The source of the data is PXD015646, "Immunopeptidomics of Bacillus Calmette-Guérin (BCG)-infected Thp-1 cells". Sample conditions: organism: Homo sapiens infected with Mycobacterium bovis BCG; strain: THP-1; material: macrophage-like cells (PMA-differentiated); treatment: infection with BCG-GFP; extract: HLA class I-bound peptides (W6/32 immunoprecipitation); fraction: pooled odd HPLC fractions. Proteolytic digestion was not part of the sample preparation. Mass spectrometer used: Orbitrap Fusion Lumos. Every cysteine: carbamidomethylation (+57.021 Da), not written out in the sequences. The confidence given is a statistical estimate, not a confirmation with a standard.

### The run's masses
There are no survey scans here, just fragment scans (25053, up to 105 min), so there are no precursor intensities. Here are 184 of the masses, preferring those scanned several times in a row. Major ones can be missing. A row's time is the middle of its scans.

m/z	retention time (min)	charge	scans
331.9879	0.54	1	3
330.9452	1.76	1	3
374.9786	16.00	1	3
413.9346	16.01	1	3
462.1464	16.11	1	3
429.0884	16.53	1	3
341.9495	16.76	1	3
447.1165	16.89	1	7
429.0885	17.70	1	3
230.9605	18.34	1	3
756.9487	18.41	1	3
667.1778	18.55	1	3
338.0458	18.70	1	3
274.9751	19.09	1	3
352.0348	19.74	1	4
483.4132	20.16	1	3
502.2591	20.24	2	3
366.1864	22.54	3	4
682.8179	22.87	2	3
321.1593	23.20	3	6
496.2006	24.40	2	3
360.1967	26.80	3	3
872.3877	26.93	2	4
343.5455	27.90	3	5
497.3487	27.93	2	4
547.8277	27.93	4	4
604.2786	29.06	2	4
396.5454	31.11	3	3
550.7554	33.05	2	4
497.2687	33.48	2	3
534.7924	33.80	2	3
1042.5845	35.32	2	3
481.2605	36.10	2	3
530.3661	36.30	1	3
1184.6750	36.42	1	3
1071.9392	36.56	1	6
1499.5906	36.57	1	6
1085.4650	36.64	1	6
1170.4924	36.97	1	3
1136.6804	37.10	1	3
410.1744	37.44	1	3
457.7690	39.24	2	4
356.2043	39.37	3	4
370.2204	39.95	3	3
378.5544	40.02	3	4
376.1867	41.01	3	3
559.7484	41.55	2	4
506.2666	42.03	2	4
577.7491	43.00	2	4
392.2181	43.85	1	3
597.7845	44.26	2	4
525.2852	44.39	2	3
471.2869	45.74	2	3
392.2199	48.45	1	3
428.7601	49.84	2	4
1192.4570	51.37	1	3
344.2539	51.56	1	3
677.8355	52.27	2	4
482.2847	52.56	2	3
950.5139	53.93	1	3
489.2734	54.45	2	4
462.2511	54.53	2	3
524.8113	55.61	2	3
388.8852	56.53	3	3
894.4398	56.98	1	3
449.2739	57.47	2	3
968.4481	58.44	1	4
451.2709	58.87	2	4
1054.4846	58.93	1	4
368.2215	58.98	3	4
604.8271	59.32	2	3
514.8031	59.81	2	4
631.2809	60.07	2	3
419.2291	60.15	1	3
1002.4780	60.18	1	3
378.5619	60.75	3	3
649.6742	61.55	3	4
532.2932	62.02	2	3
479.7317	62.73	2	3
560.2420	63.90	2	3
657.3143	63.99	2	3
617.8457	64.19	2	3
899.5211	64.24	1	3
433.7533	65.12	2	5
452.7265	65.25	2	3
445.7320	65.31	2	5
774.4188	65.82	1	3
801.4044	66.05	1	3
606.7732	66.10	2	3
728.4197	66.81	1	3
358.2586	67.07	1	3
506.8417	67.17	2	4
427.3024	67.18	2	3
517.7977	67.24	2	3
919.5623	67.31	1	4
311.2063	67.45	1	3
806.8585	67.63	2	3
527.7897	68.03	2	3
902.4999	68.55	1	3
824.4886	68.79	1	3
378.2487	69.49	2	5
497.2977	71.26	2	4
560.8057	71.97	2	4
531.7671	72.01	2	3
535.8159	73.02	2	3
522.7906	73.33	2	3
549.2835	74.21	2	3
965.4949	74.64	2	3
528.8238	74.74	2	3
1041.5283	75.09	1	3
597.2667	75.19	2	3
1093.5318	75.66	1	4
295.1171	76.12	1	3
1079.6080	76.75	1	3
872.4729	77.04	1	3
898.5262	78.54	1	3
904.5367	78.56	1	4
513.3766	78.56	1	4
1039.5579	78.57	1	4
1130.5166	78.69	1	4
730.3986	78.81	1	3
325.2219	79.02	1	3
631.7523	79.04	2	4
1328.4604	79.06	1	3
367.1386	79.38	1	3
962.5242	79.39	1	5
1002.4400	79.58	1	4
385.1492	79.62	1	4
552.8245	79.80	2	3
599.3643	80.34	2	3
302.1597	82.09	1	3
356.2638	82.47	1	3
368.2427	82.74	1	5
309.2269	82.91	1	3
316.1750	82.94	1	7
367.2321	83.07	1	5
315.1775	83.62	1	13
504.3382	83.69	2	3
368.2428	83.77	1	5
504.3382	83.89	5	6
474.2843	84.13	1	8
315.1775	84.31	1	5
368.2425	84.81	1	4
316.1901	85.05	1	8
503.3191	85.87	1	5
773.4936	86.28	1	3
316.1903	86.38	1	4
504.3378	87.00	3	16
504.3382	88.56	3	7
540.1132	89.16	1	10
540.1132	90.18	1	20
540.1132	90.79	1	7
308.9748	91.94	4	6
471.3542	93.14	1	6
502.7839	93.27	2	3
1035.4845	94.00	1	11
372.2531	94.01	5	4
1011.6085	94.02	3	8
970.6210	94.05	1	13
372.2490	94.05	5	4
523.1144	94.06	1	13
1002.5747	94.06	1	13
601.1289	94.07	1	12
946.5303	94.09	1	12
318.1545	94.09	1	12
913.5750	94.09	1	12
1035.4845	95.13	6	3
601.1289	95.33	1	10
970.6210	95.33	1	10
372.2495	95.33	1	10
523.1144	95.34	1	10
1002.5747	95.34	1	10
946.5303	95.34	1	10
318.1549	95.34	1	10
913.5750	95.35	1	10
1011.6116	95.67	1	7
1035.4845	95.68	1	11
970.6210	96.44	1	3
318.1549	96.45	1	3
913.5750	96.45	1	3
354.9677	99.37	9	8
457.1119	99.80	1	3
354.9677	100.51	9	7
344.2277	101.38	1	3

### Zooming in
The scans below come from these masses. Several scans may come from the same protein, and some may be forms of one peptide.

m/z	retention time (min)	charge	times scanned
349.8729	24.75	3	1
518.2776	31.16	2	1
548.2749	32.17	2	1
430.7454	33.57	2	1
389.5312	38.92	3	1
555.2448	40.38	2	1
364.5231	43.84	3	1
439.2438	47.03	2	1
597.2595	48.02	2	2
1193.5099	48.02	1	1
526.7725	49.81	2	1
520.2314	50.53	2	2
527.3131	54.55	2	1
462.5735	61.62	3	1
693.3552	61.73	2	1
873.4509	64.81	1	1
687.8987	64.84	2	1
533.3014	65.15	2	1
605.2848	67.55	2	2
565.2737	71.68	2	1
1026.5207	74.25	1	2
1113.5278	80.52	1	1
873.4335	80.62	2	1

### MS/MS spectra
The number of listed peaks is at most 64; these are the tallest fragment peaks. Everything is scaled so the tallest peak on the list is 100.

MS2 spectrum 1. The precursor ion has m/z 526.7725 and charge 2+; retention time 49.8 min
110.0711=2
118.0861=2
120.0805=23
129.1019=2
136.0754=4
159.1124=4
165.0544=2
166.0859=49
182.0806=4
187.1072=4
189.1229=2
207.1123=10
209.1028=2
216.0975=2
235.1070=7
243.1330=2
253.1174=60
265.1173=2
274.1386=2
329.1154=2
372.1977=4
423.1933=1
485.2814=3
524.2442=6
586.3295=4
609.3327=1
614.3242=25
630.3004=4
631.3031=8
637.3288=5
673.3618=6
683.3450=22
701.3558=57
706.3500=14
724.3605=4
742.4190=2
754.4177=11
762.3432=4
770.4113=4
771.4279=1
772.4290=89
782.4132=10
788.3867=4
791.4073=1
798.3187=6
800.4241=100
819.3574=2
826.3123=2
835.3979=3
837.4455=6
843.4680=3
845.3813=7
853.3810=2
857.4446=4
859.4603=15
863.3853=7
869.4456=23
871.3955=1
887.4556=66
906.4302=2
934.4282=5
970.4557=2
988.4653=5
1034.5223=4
Best candidate: SQRLESVSF
Estimated confidence: confident
From: Pre-mRNA cleavage complex 2 protein Pcf11 (PCF11, O94913, Homo sapiens)
Annotated peaks:
ion	m/z
y1	166.0859
y2	253.1174
y7	837.4455
b2	216.0975
b3	372.1977
b4	485.2814
b5	614.3242
b6	701.3558
b7	800.4241
b8	887.4556
y2-H2O	235.1070
b6-H2O	683.3450
b7-H2O	782.4132
b8-H2O	869.4456
a5	586.3295
a6	673.3618
a7	772.4290
a8	859.4603
internal SV-CO	159.1124
internal SV	187.1072
internal LE	243.1330
internal SVS	274.1386
Imm-F	120.0805

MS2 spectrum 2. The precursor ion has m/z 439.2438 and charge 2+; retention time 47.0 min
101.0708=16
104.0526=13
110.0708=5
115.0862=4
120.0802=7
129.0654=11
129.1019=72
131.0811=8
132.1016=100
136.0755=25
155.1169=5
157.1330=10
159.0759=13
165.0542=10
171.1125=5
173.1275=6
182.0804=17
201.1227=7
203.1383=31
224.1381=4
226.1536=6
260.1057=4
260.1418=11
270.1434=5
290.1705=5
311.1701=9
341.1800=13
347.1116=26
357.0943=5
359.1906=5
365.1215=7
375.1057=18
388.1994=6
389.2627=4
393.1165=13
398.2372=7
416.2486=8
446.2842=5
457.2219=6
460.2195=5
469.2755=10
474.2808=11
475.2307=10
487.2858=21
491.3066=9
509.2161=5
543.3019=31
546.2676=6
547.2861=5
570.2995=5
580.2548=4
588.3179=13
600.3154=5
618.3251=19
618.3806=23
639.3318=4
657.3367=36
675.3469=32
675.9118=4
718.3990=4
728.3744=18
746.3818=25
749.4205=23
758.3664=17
Best candidate: GAMKSLSAL
Estimated confidence: confident
From: Probable E3 ubiquitin-protein ligase HERC1 (HERC1, Q15751, Homo sapiens)
Annotated peaks:
ion	m/z
y1	132.1016
y2	203.1383
y3	290.1705
y6	618.3806
y7	749.4205
b2	129.0654
b3	260.1057
b4	388.1994
b5	475.2307
b6	588.3179
b7	675.3469
b8	746.3818
b5-H2O	457.2219
b6-H2O	570.2995
b7-H2O	657.3367
b8-H2O	728.3744
a2	101.0708
internal SA-CO	131.0811
internal SA	159.0759
internal SL-CO	173.1275
internal SL	201.1227
internal MK	260.1418
internal SLSA	359.1906
internal KSLS	416.2486
Imm-M	104.0526

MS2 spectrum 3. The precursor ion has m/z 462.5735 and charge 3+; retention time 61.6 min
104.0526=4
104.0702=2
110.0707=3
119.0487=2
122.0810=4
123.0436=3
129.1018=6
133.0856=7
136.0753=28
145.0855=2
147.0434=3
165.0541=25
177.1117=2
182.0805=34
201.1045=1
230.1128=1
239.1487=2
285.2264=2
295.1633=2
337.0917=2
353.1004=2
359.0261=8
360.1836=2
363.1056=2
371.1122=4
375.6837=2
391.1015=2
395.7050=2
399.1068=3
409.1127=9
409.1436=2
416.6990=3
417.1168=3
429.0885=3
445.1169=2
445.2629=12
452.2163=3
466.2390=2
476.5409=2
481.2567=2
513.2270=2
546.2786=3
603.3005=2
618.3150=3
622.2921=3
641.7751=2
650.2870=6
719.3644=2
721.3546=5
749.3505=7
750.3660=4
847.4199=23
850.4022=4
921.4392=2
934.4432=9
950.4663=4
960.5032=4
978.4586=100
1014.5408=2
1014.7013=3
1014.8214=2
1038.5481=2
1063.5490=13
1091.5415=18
Best candidate: MPFHHVTAGLLY
Estimated confidence: confident
From: Calcium-binding protein 8 (CALN1, Q9BXU9, Homo sapiens)
Annotated peaks:
ion	m/z
y1	182.0805
y2	295.1633
b4	513.2270
b5	650.2870
b6	749.3505
b7	850.4022
b8	921.4392
b9	978.4586
b10	1091.5415
b10++	546.2786
b7-H2O++	416.6990
b8-H2O++	452.2163
a2	201.1045
a5	622.2921
a6	721.3546
a9	950.4663
a10	1063.5490
internal TAG	230.1128
internal PFHHV	618.3150
internal PFHHVT	719.3644
Imm-M	104.0526
Imm-H	110.0707
Imm-Y	136.0753

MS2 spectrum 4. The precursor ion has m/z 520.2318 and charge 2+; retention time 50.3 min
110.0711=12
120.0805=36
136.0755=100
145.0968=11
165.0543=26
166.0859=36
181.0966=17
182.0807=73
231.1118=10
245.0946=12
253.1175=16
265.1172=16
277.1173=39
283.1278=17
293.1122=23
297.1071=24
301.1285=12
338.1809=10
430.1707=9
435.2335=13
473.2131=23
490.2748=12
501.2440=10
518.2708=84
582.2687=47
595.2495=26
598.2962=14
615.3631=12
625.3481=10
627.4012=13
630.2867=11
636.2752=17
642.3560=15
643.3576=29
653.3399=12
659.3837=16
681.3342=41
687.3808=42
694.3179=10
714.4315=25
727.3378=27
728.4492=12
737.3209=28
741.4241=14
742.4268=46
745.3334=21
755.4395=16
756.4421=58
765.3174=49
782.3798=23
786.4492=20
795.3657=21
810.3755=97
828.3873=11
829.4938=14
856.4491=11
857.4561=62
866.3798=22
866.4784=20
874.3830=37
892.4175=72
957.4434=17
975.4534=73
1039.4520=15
Best candidate: M[Oxidation]PTVHYEF
Estimated confidence: confident
From: Actin-like protein 6A (ACTL6A, O96019, Homo sapiens)
Annotated peaks:
ion	m/z
y1	166.0859
y4	595.2495
y5	694.3179
y6	795.3657
y7	892.4175
b2	245.0946
b5	582.2687
b6	745.3334
y2-H2O	277.1173
b2-CH4SO	181.0966
b5-CH4SO	518.2708
b6-CH4SO	681.3342
b7-CH4SO	810.3755
precursor	1039.4520
internal TVH	338.1809
internal HYE	430.1707
internal PTVH	435.2335
internal TVHY	501.2440
internal PTVHY	598.2962
internal PTVHYE	727.3378
Imm-H	110.0711
Imm-F	120.0805
Imm-Y	136.0755

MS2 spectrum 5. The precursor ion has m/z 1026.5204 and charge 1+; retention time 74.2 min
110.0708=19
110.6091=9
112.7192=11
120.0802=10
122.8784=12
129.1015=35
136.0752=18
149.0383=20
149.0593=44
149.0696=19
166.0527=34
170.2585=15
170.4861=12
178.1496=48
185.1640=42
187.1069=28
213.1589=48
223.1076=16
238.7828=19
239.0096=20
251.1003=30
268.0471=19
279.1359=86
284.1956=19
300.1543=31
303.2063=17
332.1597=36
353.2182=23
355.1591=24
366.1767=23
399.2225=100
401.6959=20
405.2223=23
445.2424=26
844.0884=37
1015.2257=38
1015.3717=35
Best candidate: VLADVSYLM[Oxidation]
Estimated confidence: confident
From: Beta-adrenergic receptor kinase 1 (GRK2, P25098, Homo sapiens) (or a close relative)
Annotated peaks:
ion	m/z
y1	166.0527
y2	279.1359
b2	213.1589
b3	284.1956
b4	399.2225
a2	185.1640
internal LAD	300.1543
Imm-Y	136.0752

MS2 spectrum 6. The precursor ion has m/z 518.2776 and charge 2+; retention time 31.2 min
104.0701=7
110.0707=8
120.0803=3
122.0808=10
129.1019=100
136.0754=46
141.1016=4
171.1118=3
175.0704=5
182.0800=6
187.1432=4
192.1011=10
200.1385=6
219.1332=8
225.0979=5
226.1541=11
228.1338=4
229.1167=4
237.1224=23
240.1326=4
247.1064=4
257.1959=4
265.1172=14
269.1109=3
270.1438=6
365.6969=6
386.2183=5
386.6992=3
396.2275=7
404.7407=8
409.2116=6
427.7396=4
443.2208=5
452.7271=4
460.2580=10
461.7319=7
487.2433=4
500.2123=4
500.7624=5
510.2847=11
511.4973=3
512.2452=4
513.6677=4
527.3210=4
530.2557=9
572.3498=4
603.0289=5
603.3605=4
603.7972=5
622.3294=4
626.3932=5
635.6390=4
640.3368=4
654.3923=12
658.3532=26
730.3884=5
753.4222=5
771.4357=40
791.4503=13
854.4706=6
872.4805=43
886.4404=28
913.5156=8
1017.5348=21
Best candidate: YTIKSHSSL
Estimated confidence: confident
From: Death-associated protein kinase 3 (DAPK3, O43293, Homo sapiens)
Annotated peaks:
ion	m/z
y2	219.1332
y4	443.2208
y5	530.2557
y6	658.3532
y7	771.4357
y7++	386.2183
y8	872.4805
b2	265.1172
b6	730.3884
b6++	365.6969
b7++	409.2116
b8++	452.7271
y5-H2O	512.2452
y6-H2O	640.3368
y7-H2O	753.4222
y8-H2O	854.4706
y8-H2O++	427.7396
b2-H2O	247.1064
b8-H2O	886.4404
a2	237.1224
internal SS	175.0704
internal SH	225.0979
Imm-H	110.0707
Imm-Y	136.0754

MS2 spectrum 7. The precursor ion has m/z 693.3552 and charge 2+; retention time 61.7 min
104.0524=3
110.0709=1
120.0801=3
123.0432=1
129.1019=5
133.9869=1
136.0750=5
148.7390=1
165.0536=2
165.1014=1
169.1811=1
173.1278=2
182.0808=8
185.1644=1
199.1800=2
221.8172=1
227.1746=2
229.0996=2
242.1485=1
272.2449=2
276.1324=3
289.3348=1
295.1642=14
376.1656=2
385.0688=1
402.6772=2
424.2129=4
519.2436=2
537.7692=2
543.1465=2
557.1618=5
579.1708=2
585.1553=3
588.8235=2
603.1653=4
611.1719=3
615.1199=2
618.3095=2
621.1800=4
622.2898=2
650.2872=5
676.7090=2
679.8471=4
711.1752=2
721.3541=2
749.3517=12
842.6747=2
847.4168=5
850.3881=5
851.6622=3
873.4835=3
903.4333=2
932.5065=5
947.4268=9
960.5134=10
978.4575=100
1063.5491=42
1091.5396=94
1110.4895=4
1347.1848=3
The same neutral mass as scan 3, at another charge and at about the same time. Shared peaks include scan 3's b5, b6, b9, b10, y1 and y2.
Best candidate: MPFHHVTAGLLY
Estimated confidence: confident
From: Calcium-binding protein 8 (CALN1, Q9BXU9, Homo sapiens)
Annotated peaks:
ion	m/z
y1	182.0808
y2	295.1642
y8	873.4835
b2	229.0996
b3	376.1656
b5	650.2872
b6	749.3517
b9	978.4575
b10	1091.5396
b8-H2O	903.4333
a5	622.2898
a6	721.3541
a10	1063.5491
internal LL-CO	199.1800
internal LL	227.1746
internal AGL	242.1485
internal PFHH	519.2436
internal PFHHV	618.3095
Imm-M	104.0524
Imm-H	110.0709
Imm-F	120.0801
Imm-Y	136.0750

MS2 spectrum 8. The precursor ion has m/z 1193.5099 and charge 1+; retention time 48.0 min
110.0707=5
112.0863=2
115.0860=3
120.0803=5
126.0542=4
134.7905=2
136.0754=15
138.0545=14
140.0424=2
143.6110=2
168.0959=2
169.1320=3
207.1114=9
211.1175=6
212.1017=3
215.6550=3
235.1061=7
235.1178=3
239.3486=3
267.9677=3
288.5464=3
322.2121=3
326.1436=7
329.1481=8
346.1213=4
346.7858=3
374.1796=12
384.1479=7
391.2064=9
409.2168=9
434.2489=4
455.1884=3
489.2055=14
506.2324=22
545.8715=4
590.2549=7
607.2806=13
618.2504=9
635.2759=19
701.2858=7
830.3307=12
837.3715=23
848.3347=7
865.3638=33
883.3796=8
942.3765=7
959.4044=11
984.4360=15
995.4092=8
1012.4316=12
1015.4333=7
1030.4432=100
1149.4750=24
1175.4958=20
Best candidate: YARDETEFY
Estimated confidence: confident
From: Large ribosomal subunit protein eL33 (RPL35A, P18077, Homo sapiens)
Annotated peaks:
ion	m/z
y2	329.1481
y7	959.4044
y8	1030.4432
b2	235.1061
b3	391.2064
b4	506.2324
b5	635.2759
b7	865.3638
b8	1012.4316
y7-NH3	942.3765
b4-NH3	489.2055
b5-NH3	618.2504
b7-NH3	848.3347
b8-NH3	995.4092
a2	207.1114
a5	607.2806
a7	837.3715
a8	984.4360
precursor-H2O	1175.4958
internal DET	346.1213
Imm-R-NH3	112.0863
Imm-F	120.0803
Imm-Y	136.0754

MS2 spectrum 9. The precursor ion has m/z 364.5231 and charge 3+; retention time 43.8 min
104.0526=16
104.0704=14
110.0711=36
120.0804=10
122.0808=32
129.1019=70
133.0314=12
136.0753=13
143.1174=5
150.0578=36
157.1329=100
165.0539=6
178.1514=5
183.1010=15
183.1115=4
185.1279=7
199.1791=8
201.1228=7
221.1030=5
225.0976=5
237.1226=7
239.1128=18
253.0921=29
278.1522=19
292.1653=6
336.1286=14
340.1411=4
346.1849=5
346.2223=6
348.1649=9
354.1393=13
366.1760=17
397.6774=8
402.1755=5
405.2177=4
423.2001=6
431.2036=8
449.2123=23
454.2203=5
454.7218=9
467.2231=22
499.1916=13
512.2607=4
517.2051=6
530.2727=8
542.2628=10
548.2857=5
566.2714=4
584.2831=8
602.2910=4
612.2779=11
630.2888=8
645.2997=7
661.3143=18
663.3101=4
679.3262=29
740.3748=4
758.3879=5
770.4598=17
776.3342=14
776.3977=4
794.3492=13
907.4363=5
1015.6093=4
Best candidate: AILDHTYKM
Estimated confidence: confident
From: Actin-like protein 6A (ACTL6A, O96019, Homo sapiens)
Annotated peaks:
ion	m/z
y1	150.0578
y2	278.1522
y4	542.2628
y5	679.3262
y6	794.3492
y6++	397.6774
y7	907.4363
y7++	454.2203
b2	185.1279
y5-H2O	661.3143
y6-H2O	776.3342
a2	157.1329
internal DHT-H2O	336.1286
internal DHT	354.1393
internal LDH	366.1760
internal HTY	402.1755
internal LDHT	467.2231
internal DHTY	517.2051
internal HTYK	530.2727
Imm-M	104.0526
Imm-H	110.0711
Imm-Y	136.0753

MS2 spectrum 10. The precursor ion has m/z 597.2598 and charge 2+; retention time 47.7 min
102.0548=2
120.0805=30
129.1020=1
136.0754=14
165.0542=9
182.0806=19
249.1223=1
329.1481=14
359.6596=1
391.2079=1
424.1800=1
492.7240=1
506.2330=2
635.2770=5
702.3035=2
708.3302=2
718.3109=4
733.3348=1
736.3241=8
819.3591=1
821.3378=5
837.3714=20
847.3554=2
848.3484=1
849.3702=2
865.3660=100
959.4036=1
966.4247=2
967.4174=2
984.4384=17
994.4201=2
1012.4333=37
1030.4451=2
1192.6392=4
The same neutral mass as scan 8, in a different charge state and at about the same time. Shared peaks include that scan's b3, b4, b5, b7, b8, y2, y7 and y8.
Best candidate: YARDETEFY
Estimated confidence: confident
From: Large ribosomal subunit protein eL33 (RPL35A, P18077, Homo sapiens)
Annotated peaks:
ion	m/z
y1	182.0806
y2	329.1481
y7	959.4036
y8	1030.4451
b3	391.2079
b4	506.2330
b5	635.2770
b6	736.3241
b7	865.3660
b8	1012.4333
b6-H2O	718.3109
b6-H2O++	359.6596
b7-H2O	847.3554
b7-H2O++	424.1800
b8-H2O	994.4201
a6	708.3302
a7	837.3714
a8	984.4384
Imm-E	102.0548
Imm-F	120.0805
Imm-Y	136.0754

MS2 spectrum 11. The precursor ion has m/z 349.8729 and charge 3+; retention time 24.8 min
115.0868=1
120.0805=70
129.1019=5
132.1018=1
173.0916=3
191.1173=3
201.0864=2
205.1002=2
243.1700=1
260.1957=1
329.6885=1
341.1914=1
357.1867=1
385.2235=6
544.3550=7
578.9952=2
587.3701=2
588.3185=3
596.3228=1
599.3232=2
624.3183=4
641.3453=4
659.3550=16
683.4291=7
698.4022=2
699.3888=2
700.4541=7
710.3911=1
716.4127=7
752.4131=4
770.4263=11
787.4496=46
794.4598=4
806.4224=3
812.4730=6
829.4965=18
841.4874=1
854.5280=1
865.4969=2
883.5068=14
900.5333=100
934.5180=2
Best candidate: FAERGARKI
Estimated confidence: confident
From: Short-chain dehydrogenase/reductase 3 (DHRS3, O75911, Homo sapiens)
Annotated peaks:
ion	m/z
y1	132.1018
y2	260.1957
y5	544.3550
y6	700.4541
y7	829.4965
y8	900.5333
y2-NH3	243.1700
y6-NH3	683.4291
y7-NH3	812.4730
y8-NH3	883.5068
a2	191.1173
internal AE-CO	173.0916
internal AE	201.0864
internal AER	357.1867
Imm-F	120.0805

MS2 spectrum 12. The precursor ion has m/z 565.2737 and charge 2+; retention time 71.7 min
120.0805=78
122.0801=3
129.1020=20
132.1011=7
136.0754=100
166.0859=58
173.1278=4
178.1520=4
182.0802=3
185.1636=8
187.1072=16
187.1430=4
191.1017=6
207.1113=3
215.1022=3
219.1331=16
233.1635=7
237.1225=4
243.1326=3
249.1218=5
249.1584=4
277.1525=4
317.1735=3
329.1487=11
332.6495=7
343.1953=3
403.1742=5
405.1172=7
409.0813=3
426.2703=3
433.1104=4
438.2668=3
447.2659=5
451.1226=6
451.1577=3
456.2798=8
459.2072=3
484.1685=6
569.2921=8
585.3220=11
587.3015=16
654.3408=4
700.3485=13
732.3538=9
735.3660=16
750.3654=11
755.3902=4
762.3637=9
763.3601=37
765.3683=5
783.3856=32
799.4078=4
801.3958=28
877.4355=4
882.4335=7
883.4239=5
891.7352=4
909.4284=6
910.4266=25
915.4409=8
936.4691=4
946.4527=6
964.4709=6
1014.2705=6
Best candidate: DVKLEDTYF
Estimated confidence: confident
From: Hydroxymethylglutaryl-CoA synthase, cytoplasmic (HMGCS1, Q01581, Homo sapiens)
Annotated peaks:
ion	m/z
y1	166.0859
y2	329.1487
y7	915.4409
b2	215.1022
b3	343.1953
b4	456.2798
b5	585.3220
b6	700.3485
b7	801.3958
b4-H2O	438.2668
b7-H2O	783.3856
b8-H2O	946.4527
a2	187.1072
internal LE	243.1326
internal LEDT	459.2072
Imm-F	120.0805
Imm-Y	136.0754

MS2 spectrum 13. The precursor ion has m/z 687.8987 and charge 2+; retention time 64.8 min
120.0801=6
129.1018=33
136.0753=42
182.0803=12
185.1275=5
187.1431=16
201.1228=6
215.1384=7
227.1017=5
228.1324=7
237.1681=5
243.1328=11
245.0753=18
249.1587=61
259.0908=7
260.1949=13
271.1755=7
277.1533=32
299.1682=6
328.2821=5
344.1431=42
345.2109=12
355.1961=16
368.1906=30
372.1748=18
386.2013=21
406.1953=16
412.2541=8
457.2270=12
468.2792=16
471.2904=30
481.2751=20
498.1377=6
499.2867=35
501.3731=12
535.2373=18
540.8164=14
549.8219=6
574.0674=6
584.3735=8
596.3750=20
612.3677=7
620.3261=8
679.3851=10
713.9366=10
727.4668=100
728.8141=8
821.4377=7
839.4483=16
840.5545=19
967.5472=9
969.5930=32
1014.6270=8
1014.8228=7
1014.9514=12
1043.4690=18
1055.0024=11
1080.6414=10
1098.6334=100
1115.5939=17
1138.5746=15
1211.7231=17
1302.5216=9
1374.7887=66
Best candidate: YLEELPEKLKL
Estimated confidence: confident
From: Glutathione S-transferase Mu 5 (GSTM5, P46439, Homo sapiens) (or a close relative)
Annotated peaks:
ion	m/z
y2	260.1949
y4	501.3731
y6	727.4668
y7	840.5545
y8	969.5930
y9	1098.6334
y9++	549.8219
y10	1211.7231
b2	277.1533
b3	406.1953
b4	535.2373
b9	1115.5939
y9-H2O++	540.8164
a2	249.1587
precursor-NH3++	679.3851
precursor	1374.7887
internal LE-CO	215.1384
internal PE	227.1017
internal LE	243.1328
internal EE	259.0908
internal PEK	355.1961
internal LEE	372.1748
internal LPEK	468.2792
internal PEKLK	596.3750
Imm-Y	136.0753

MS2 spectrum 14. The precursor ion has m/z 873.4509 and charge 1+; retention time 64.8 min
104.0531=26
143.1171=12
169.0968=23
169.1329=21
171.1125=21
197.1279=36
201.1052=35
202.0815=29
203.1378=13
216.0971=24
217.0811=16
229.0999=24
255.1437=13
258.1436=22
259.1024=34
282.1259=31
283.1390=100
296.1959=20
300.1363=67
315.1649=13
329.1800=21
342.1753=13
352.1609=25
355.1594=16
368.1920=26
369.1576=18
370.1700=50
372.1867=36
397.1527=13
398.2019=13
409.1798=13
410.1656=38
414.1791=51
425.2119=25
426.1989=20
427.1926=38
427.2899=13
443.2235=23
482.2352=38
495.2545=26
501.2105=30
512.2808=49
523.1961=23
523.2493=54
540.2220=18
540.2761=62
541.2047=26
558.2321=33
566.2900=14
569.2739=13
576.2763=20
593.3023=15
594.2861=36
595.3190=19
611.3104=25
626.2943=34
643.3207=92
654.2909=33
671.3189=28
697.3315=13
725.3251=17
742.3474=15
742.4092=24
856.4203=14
Best candidate: MPANSGLAL
Estimated confidence: confident
From: Zinc finger C3H1 domain-containing protein (ZFC3H1, O60293, Homo sapiens)
Annotated peaks:
ion	m/z
y2	203.1378
y8	742.4092
b2	229.0999
b3	300.1363
b4	414.1791
b5	501.2105
b6	558.2321
b7	671.3189
b8	742.3474
b4-NH3	397.1527
b6-H2O	540.2220
b6-NH3	541.2047
b7-NH3	654.2909
b8-NH3	725.3251
a2	201.1052
a7	643.3207
precursor-NH3	856.4203
internal SGL	258.1436
internal NSG	259.1024
internal PAN	283.1390
internal SGLA	329.1800
internal PANS	370.1700
internal NSGL	372.1867
internal PANSG	427.1926
internal PANSGL	540.2761
Imm-M	104.0531

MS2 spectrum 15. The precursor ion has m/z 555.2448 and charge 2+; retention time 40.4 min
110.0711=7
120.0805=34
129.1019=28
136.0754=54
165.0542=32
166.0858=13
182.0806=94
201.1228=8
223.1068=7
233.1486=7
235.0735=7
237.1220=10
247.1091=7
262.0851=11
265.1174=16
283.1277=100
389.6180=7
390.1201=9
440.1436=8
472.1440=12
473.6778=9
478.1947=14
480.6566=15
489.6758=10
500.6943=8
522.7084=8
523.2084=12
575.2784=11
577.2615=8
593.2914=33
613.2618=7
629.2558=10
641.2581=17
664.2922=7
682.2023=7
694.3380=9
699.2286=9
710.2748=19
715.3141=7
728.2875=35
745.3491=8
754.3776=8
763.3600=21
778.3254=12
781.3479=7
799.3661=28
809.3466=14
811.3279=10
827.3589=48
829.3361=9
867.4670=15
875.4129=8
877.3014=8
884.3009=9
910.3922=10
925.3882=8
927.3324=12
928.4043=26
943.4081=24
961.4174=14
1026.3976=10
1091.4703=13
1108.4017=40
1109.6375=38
Best candidate: SM[Oxidation]KDYSVTY
Estimated confidence: confident
From: Carboxypeptidase D (CPD, O75976, Homo sapiens)
Annotated peaks:
ion	m/z
y1	182.0806
y2	283.1277
y7	875.4129
b2	235.0735
b4	478.1947
b5	641.2581
b6	728.2875
b7	827.3589
b8	928.4043
y2-H2O	265.1174
b5-CH4SO	577.2615
b6-CH4SO	664.2922
b6-H2O	710.2748
b7-CH4SO	763.3600
b7-H2O	809.3466
b8-H2O	910.3922
a5	613.2618
a7	799.3661
internal VT	201.1228
Imm-Y	136.0754

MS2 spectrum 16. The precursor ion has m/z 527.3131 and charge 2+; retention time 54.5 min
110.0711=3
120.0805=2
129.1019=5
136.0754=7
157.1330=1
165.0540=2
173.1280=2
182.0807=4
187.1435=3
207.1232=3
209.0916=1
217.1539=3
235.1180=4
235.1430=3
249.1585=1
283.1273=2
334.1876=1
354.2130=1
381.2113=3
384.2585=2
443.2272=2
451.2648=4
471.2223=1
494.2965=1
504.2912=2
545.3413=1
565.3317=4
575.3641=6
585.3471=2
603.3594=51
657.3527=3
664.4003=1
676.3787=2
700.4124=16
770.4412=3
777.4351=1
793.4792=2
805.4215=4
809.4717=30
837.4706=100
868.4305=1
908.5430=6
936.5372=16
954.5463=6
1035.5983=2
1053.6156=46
Best candidate: RLFSVPHVV
Estimated confidence: confident
From: Protein HIRA (HIRA, P54198, Homo sapiens)
Annotated peaks:
ion	m/z
y2	217.1539
y3	354.2130
y4	451.2648
b4	504.2912
b5	603.3594
b6	700.4124
b7	837.4706
b8	936.5372
b5-H2O	585.3471
a5	575.3641
a7	809.4717
a8	908.5430
precursor	1053.6156
internal PH-CO	207.1232
internal PH	235.1180
internal VPH	334.1876
Imm-H	110.0711
Imm-F	120.0805

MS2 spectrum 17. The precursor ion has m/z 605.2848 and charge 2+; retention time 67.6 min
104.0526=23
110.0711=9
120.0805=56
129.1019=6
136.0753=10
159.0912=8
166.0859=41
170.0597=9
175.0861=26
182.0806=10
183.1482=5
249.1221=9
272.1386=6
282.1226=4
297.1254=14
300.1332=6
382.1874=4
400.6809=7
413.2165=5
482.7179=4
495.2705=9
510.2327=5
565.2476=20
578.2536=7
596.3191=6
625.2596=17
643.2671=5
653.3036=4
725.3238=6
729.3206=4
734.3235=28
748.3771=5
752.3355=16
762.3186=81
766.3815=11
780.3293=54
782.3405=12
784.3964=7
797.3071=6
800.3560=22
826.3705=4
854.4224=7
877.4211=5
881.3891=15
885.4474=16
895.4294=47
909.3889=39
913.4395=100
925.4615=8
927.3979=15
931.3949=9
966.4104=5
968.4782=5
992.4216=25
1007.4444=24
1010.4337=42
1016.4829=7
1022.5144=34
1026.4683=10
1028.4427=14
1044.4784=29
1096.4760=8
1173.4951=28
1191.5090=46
Best candidate: LPFHTSTEMF
Estimated confidence: confident
From: Short-chain dehydrogenase/reductase 3 (DHRS3, O75911, Homo sapiens)
Annotated peaks:
ion	m/z
y1	166.0859
y2	297.1254
y9	1096.4760
b4	495.2705
b5	596.3191
b7	784.3964
b8	913.4395
b9	1044.4784
b7-H2O	766.3815
b8-H2O	895.4294
b9-H2O	1026.4683
a2	183.1482
a8	885.4474
a9	1016.4829
internal PFH	382.1874
Imm-M	104.0526
Imm-H	110.0711
Imm-F	120.0805

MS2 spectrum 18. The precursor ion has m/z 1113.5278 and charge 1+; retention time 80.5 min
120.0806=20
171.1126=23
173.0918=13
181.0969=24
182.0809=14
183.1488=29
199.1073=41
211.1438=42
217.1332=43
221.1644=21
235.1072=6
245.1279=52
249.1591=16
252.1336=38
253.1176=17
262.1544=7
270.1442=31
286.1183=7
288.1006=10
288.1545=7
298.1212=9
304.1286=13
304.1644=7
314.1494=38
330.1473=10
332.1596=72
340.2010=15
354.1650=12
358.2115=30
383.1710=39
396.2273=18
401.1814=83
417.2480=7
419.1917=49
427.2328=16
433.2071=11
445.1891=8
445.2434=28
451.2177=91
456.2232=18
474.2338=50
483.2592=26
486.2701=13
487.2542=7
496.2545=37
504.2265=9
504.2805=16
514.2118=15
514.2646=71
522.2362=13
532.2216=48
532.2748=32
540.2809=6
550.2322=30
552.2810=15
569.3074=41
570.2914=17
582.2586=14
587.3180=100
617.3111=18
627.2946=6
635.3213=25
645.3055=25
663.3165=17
Best candidate: LPFSSMPTAY
Estimated confidence: confident
From: Myocyte-specific enhancer factor 2D (MEF2D, Q14814, Homo sapiens)
Annotated peaks:
ion	m/z
y1	182.0809
y2	253.1176
y3	354.1650
y4	451.2177
y5	582.2586
b2	211.1438
b3	358.2115
b4	445.2434
b5	532.2748
b6	663.3165
y2-H2O	235.1072
y4-H2O	433.2071
b5-H2O	514.2646
b6-H2O	645.3055
a2	183.1488
a4	417.2480
a5	504.2805
a6	635.3213
internal PTA-H2O	252.1336
internal PTA	270.1442
internal PFS-H2O	314.1494
internal MPT	330.1473
internal PFS	332.1596
internal MPTA	401.1814
internal PFSS	419.1917
internal PFSSM	550.2322
Imm-F	120.0806

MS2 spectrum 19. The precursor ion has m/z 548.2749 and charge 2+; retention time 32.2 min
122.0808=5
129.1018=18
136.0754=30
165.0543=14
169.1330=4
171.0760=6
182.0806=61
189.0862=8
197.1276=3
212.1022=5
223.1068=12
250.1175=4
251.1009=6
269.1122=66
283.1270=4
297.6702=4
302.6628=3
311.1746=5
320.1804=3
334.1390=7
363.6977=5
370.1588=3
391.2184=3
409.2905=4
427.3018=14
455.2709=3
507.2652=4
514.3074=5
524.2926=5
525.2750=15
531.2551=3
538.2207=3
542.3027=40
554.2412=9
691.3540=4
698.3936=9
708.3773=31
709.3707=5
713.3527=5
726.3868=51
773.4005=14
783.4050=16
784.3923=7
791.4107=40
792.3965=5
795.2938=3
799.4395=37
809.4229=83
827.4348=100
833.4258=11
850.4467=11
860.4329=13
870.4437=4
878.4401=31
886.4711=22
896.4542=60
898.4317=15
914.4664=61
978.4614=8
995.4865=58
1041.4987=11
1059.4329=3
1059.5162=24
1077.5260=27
Best candidate: QARVSPSTSY
Estimated confidence: confident
From: Mini-chromosome maintenance complex-binding protein (MCMBP, Q9BTE3, Homo sapiens)
Annotated peaks:
ion	m/z
y1	182.0806
y2	269.1122
y3	370.1588
y5	554.2412
b4	455.2709
b5	542.3027
b6++	320.1804
b7	726.3868
b7++	363.6977
b8	827.4348
b9	914.4664
y2-H2O	251.1009
y8-H2O	878.4401
b5-H2O	524.2926
b5-NH3	525.2750
b6-H2O++	311.1746
b7-H2O	708.3773
b8-H2O	809.4229
a5	514.3074
a7	698.3936
a8	799.4395
a9	886.4711
internal ST-H2O	171.0760
internal ST	189.0862
Imm-Y	136.0754

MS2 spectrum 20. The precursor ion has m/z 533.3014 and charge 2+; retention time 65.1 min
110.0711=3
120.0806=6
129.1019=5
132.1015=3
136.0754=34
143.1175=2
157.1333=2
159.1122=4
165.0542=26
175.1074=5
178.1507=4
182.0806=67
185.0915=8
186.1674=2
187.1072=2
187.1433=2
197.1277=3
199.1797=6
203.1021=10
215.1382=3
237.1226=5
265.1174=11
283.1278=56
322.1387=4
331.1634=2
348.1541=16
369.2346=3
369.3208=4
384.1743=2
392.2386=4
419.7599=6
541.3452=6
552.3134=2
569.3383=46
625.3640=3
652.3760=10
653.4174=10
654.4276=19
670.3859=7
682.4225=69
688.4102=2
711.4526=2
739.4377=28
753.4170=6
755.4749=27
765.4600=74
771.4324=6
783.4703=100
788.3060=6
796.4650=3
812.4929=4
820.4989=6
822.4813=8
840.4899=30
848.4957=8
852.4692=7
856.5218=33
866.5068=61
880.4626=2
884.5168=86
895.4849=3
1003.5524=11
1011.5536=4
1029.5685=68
Best candidate: GLRLELTTY
Estimated confidence: confident
From: Sigma non-opioid intracellular receptor 1 (SIGMAR1, Q99720, Homo sapiens)
Annotated peaks:
ion	m/z
y1	182.0806
y2	283.1278
y3	384.1743
y7	895.4849
b5	569.3383
b6	682.4225
b7	783.4703
b7++	392.2386
b8	884.5168
y2-H2O	265.1174
b5-NH3	552.3134
b7-H2O	765.4600
b8-H2O	866.5068
a2	143.1175
a5	541.3452
a6	654.4276
a7	755.4749
a8	856.5218
internal TT-CO	175.1074
internal TT-H2O	185.0915
internal LT-CO	187.1433
internal LT-H2O	197.1277
internal TT	203.1021
internal LT	215.1382
Imm-Y	136.0754

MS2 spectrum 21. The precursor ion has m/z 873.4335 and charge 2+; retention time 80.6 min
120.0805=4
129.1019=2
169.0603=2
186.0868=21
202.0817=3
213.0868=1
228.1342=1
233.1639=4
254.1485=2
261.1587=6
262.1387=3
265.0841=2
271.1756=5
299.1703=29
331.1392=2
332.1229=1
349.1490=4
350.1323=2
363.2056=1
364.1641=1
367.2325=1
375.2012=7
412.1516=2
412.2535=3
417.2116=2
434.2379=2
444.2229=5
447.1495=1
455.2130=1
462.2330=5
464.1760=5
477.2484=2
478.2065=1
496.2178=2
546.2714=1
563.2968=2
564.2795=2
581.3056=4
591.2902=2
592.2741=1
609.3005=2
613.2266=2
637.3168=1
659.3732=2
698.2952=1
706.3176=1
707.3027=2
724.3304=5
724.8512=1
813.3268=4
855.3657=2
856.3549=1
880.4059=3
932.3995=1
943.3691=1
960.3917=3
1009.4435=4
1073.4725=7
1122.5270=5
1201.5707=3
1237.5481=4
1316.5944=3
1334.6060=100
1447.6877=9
Best candidate: ANILPDIENEDFIKD
Estimated confidence: confident
From: Glioma pathogenesis-related protein 1 (GLIPR1, P48060, Homo sapiens)
Annotated peaks:
ion	m/z
y2	262.1387
y5	637.3168
y7	880.4059
y8	1009.4435
y9	1122.5270
y10	1237.5481
y11	1334.6060
y12	1447.6877
b2	186.0868
b3	299.1703
b4	412.2535
y8-H2O++	496.2178
y11-H2O	1316.5944
b2-NH3	169.0603
a3	271.1756
internal PD	213.0868
internal NI	228.1342
internal FI-CO	233.1639
internal FI	261.1587
internal PDIE	455.2130
internal PDIENE	698.2952
Imm-F	120.0805

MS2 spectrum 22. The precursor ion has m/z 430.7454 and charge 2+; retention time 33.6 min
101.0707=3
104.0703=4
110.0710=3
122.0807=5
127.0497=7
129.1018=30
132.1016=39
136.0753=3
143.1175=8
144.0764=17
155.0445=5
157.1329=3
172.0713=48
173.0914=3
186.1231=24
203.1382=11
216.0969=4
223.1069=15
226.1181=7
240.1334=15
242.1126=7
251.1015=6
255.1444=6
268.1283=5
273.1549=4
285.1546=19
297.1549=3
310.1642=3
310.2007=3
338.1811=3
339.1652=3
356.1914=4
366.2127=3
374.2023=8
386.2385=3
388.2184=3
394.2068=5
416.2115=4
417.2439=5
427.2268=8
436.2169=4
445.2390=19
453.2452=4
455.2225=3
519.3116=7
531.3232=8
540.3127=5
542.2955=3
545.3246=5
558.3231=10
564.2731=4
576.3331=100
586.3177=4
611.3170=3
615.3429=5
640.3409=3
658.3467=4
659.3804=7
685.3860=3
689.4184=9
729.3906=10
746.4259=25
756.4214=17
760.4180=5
Best candidate: NGIGKSTAL
Estimated confidence: confident
From: ATP-binding cassette sub-family E member 1 (ABCE1, P61221, Homo sapiens)
Annotated peaks:
ion	m/z
y1	132.1016
y2	203.1382
y5	519.3116
y6	576.3331
y7	689.4184
b2	172.0713
b3	285.1546
b7	658.3467
b8	729.3906
y6-H2O	558.3231
b2-NH3	155.0445
b3-NH3	268.1283
b5-NH3	453.2452
b7-H2O	640.3409
b8-H2O++	356.1914
a2	144.0764
internal TA	173.0914
internal GK	186.1231
internal GKS-H2O	255.1444
internal GKS	273.1549
internal GKST	374.2023
internal IGKS	386.2385
internal KSTA	388.2184

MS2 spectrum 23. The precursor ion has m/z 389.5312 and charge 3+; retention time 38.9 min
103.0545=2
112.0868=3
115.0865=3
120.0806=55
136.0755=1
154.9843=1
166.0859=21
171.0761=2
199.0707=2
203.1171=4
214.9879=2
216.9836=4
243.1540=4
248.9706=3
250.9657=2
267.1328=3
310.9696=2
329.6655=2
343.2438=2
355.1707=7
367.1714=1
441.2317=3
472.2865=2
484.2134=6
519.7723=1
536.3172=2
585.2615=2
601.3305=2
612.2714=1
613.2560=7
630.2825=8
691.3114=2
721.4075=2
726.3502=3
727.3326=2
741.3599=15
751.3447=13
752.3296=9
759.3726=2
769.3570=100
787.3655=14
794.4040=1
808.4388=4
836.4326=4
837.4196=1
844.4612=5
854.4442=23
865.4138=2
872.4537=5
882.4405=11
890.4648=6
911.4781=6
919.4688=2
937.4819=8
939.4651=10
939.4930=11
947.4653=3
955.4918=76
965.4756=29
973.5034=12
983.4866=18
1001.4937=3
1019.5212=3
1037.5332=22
Best candidate: ESREERLTF
Estimated confidence: confident
From: Tudor and KH domain-containing protein (TDRKH, Q9Y2W6, Homo sapiens)
Annotated peaks:
ion	m/z
y1	166.0859
y2	267.1328
y4	536.3172
y6	794.4040
y8	1037.5332
b6	787.3655
b8	1001.4937
y8-H2O	1019.5212
b2-H2O	199.0707
b3-H2O	355.1707
b4-H2O	484.2134
b5-H2O	613.2560
b6-H2O	769.3570
b7-H2O	882.4405
b8-H2O	983.4866
a6	759.3726
a8	973.5034
Imm-R-NH3	112.0868
Imm-F	120.0806

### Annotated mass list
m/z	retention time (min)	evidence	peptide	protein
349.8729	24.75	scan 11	FAERGARKI	DHRS3
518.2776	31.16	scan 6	YTIKSHSSL	DAPK3
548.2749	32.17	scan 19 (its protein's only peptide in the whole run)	QARVSPSTSY	MCMBP (rests on one peptide)
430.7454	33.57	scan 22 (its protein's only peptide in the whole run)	NGIGKSTAL	ABCE1 (rests on one peptide)
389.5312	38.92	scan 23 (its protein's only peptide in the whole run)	ESREERLTF	TDRKH (rests on one peptide)
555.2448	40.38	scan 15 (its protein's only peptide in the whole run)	SM[Oxidation]KDYSVTY	CPD (rests on one peptide)
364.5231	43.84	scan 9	AILDHTYKM	ACTL6A
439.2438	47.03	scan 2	GAMKSLSAL	HERC1
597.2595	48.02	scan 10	YARDETEFY	RPL35A
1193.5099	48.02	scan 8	YARDETEFY	RPL35A
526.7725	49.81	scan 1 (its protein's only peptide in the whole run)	SQRLESVSF	PCF11 (rests on one peptide)
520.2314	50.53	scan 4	M[Oxidation]PTVHYEF	ACTL6A
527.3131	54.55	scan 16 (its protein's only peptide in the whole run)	RLFSVPHVV	HIRA (rests on one peptide)
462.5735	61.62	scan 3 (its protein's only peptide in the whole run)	MPFHHVTAGLLY	CALN1 (rests on one peptide)
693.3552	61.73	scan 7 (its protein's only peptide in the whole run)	MPFHHVTAGLLY	CALN1 (rests on one peptide)
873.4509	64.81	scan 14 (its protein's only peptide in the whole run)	MPANSGLAL	ZFC3H1 (rests on one peptide)
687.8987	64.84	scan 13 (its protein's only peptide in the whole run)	YLEELPEKLKL	GSTM5 (or a close relative) (rests on one peptide)
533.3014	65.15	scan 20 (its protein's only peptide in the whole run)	GLRLELTTY	SIGMAR1 (rests on one peptide)
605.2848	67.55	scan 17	LPFHTSTEMF	DHRS3
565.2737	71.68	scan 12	DVKLEDTYF	HMGCS1
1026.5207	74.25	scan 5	VLADVSYLM[Oxidation]	GRK2 (or a close relative)
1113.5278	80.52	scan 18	LPFSSMPTAY	MEF2D
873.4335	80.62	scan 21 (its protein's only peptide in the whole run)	ANILPDIENEDFIKD	GLIPR1 (rests on one peptide)

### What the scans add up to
- Scans 4 and 9: 2 peptides of Actin-like protein 6A (ACTL6A, O96019, Homo sapiens). These scans cover residues 101-109 and 282-289 of its 429 residues.
- Scans 11 and 17: 2 peptides of Short-chain dehydrogenase/reductase 3 (DHRS3, O75911, Homo sapiens). These scans cover residues 58-66 and 218-227 of its 302 residues.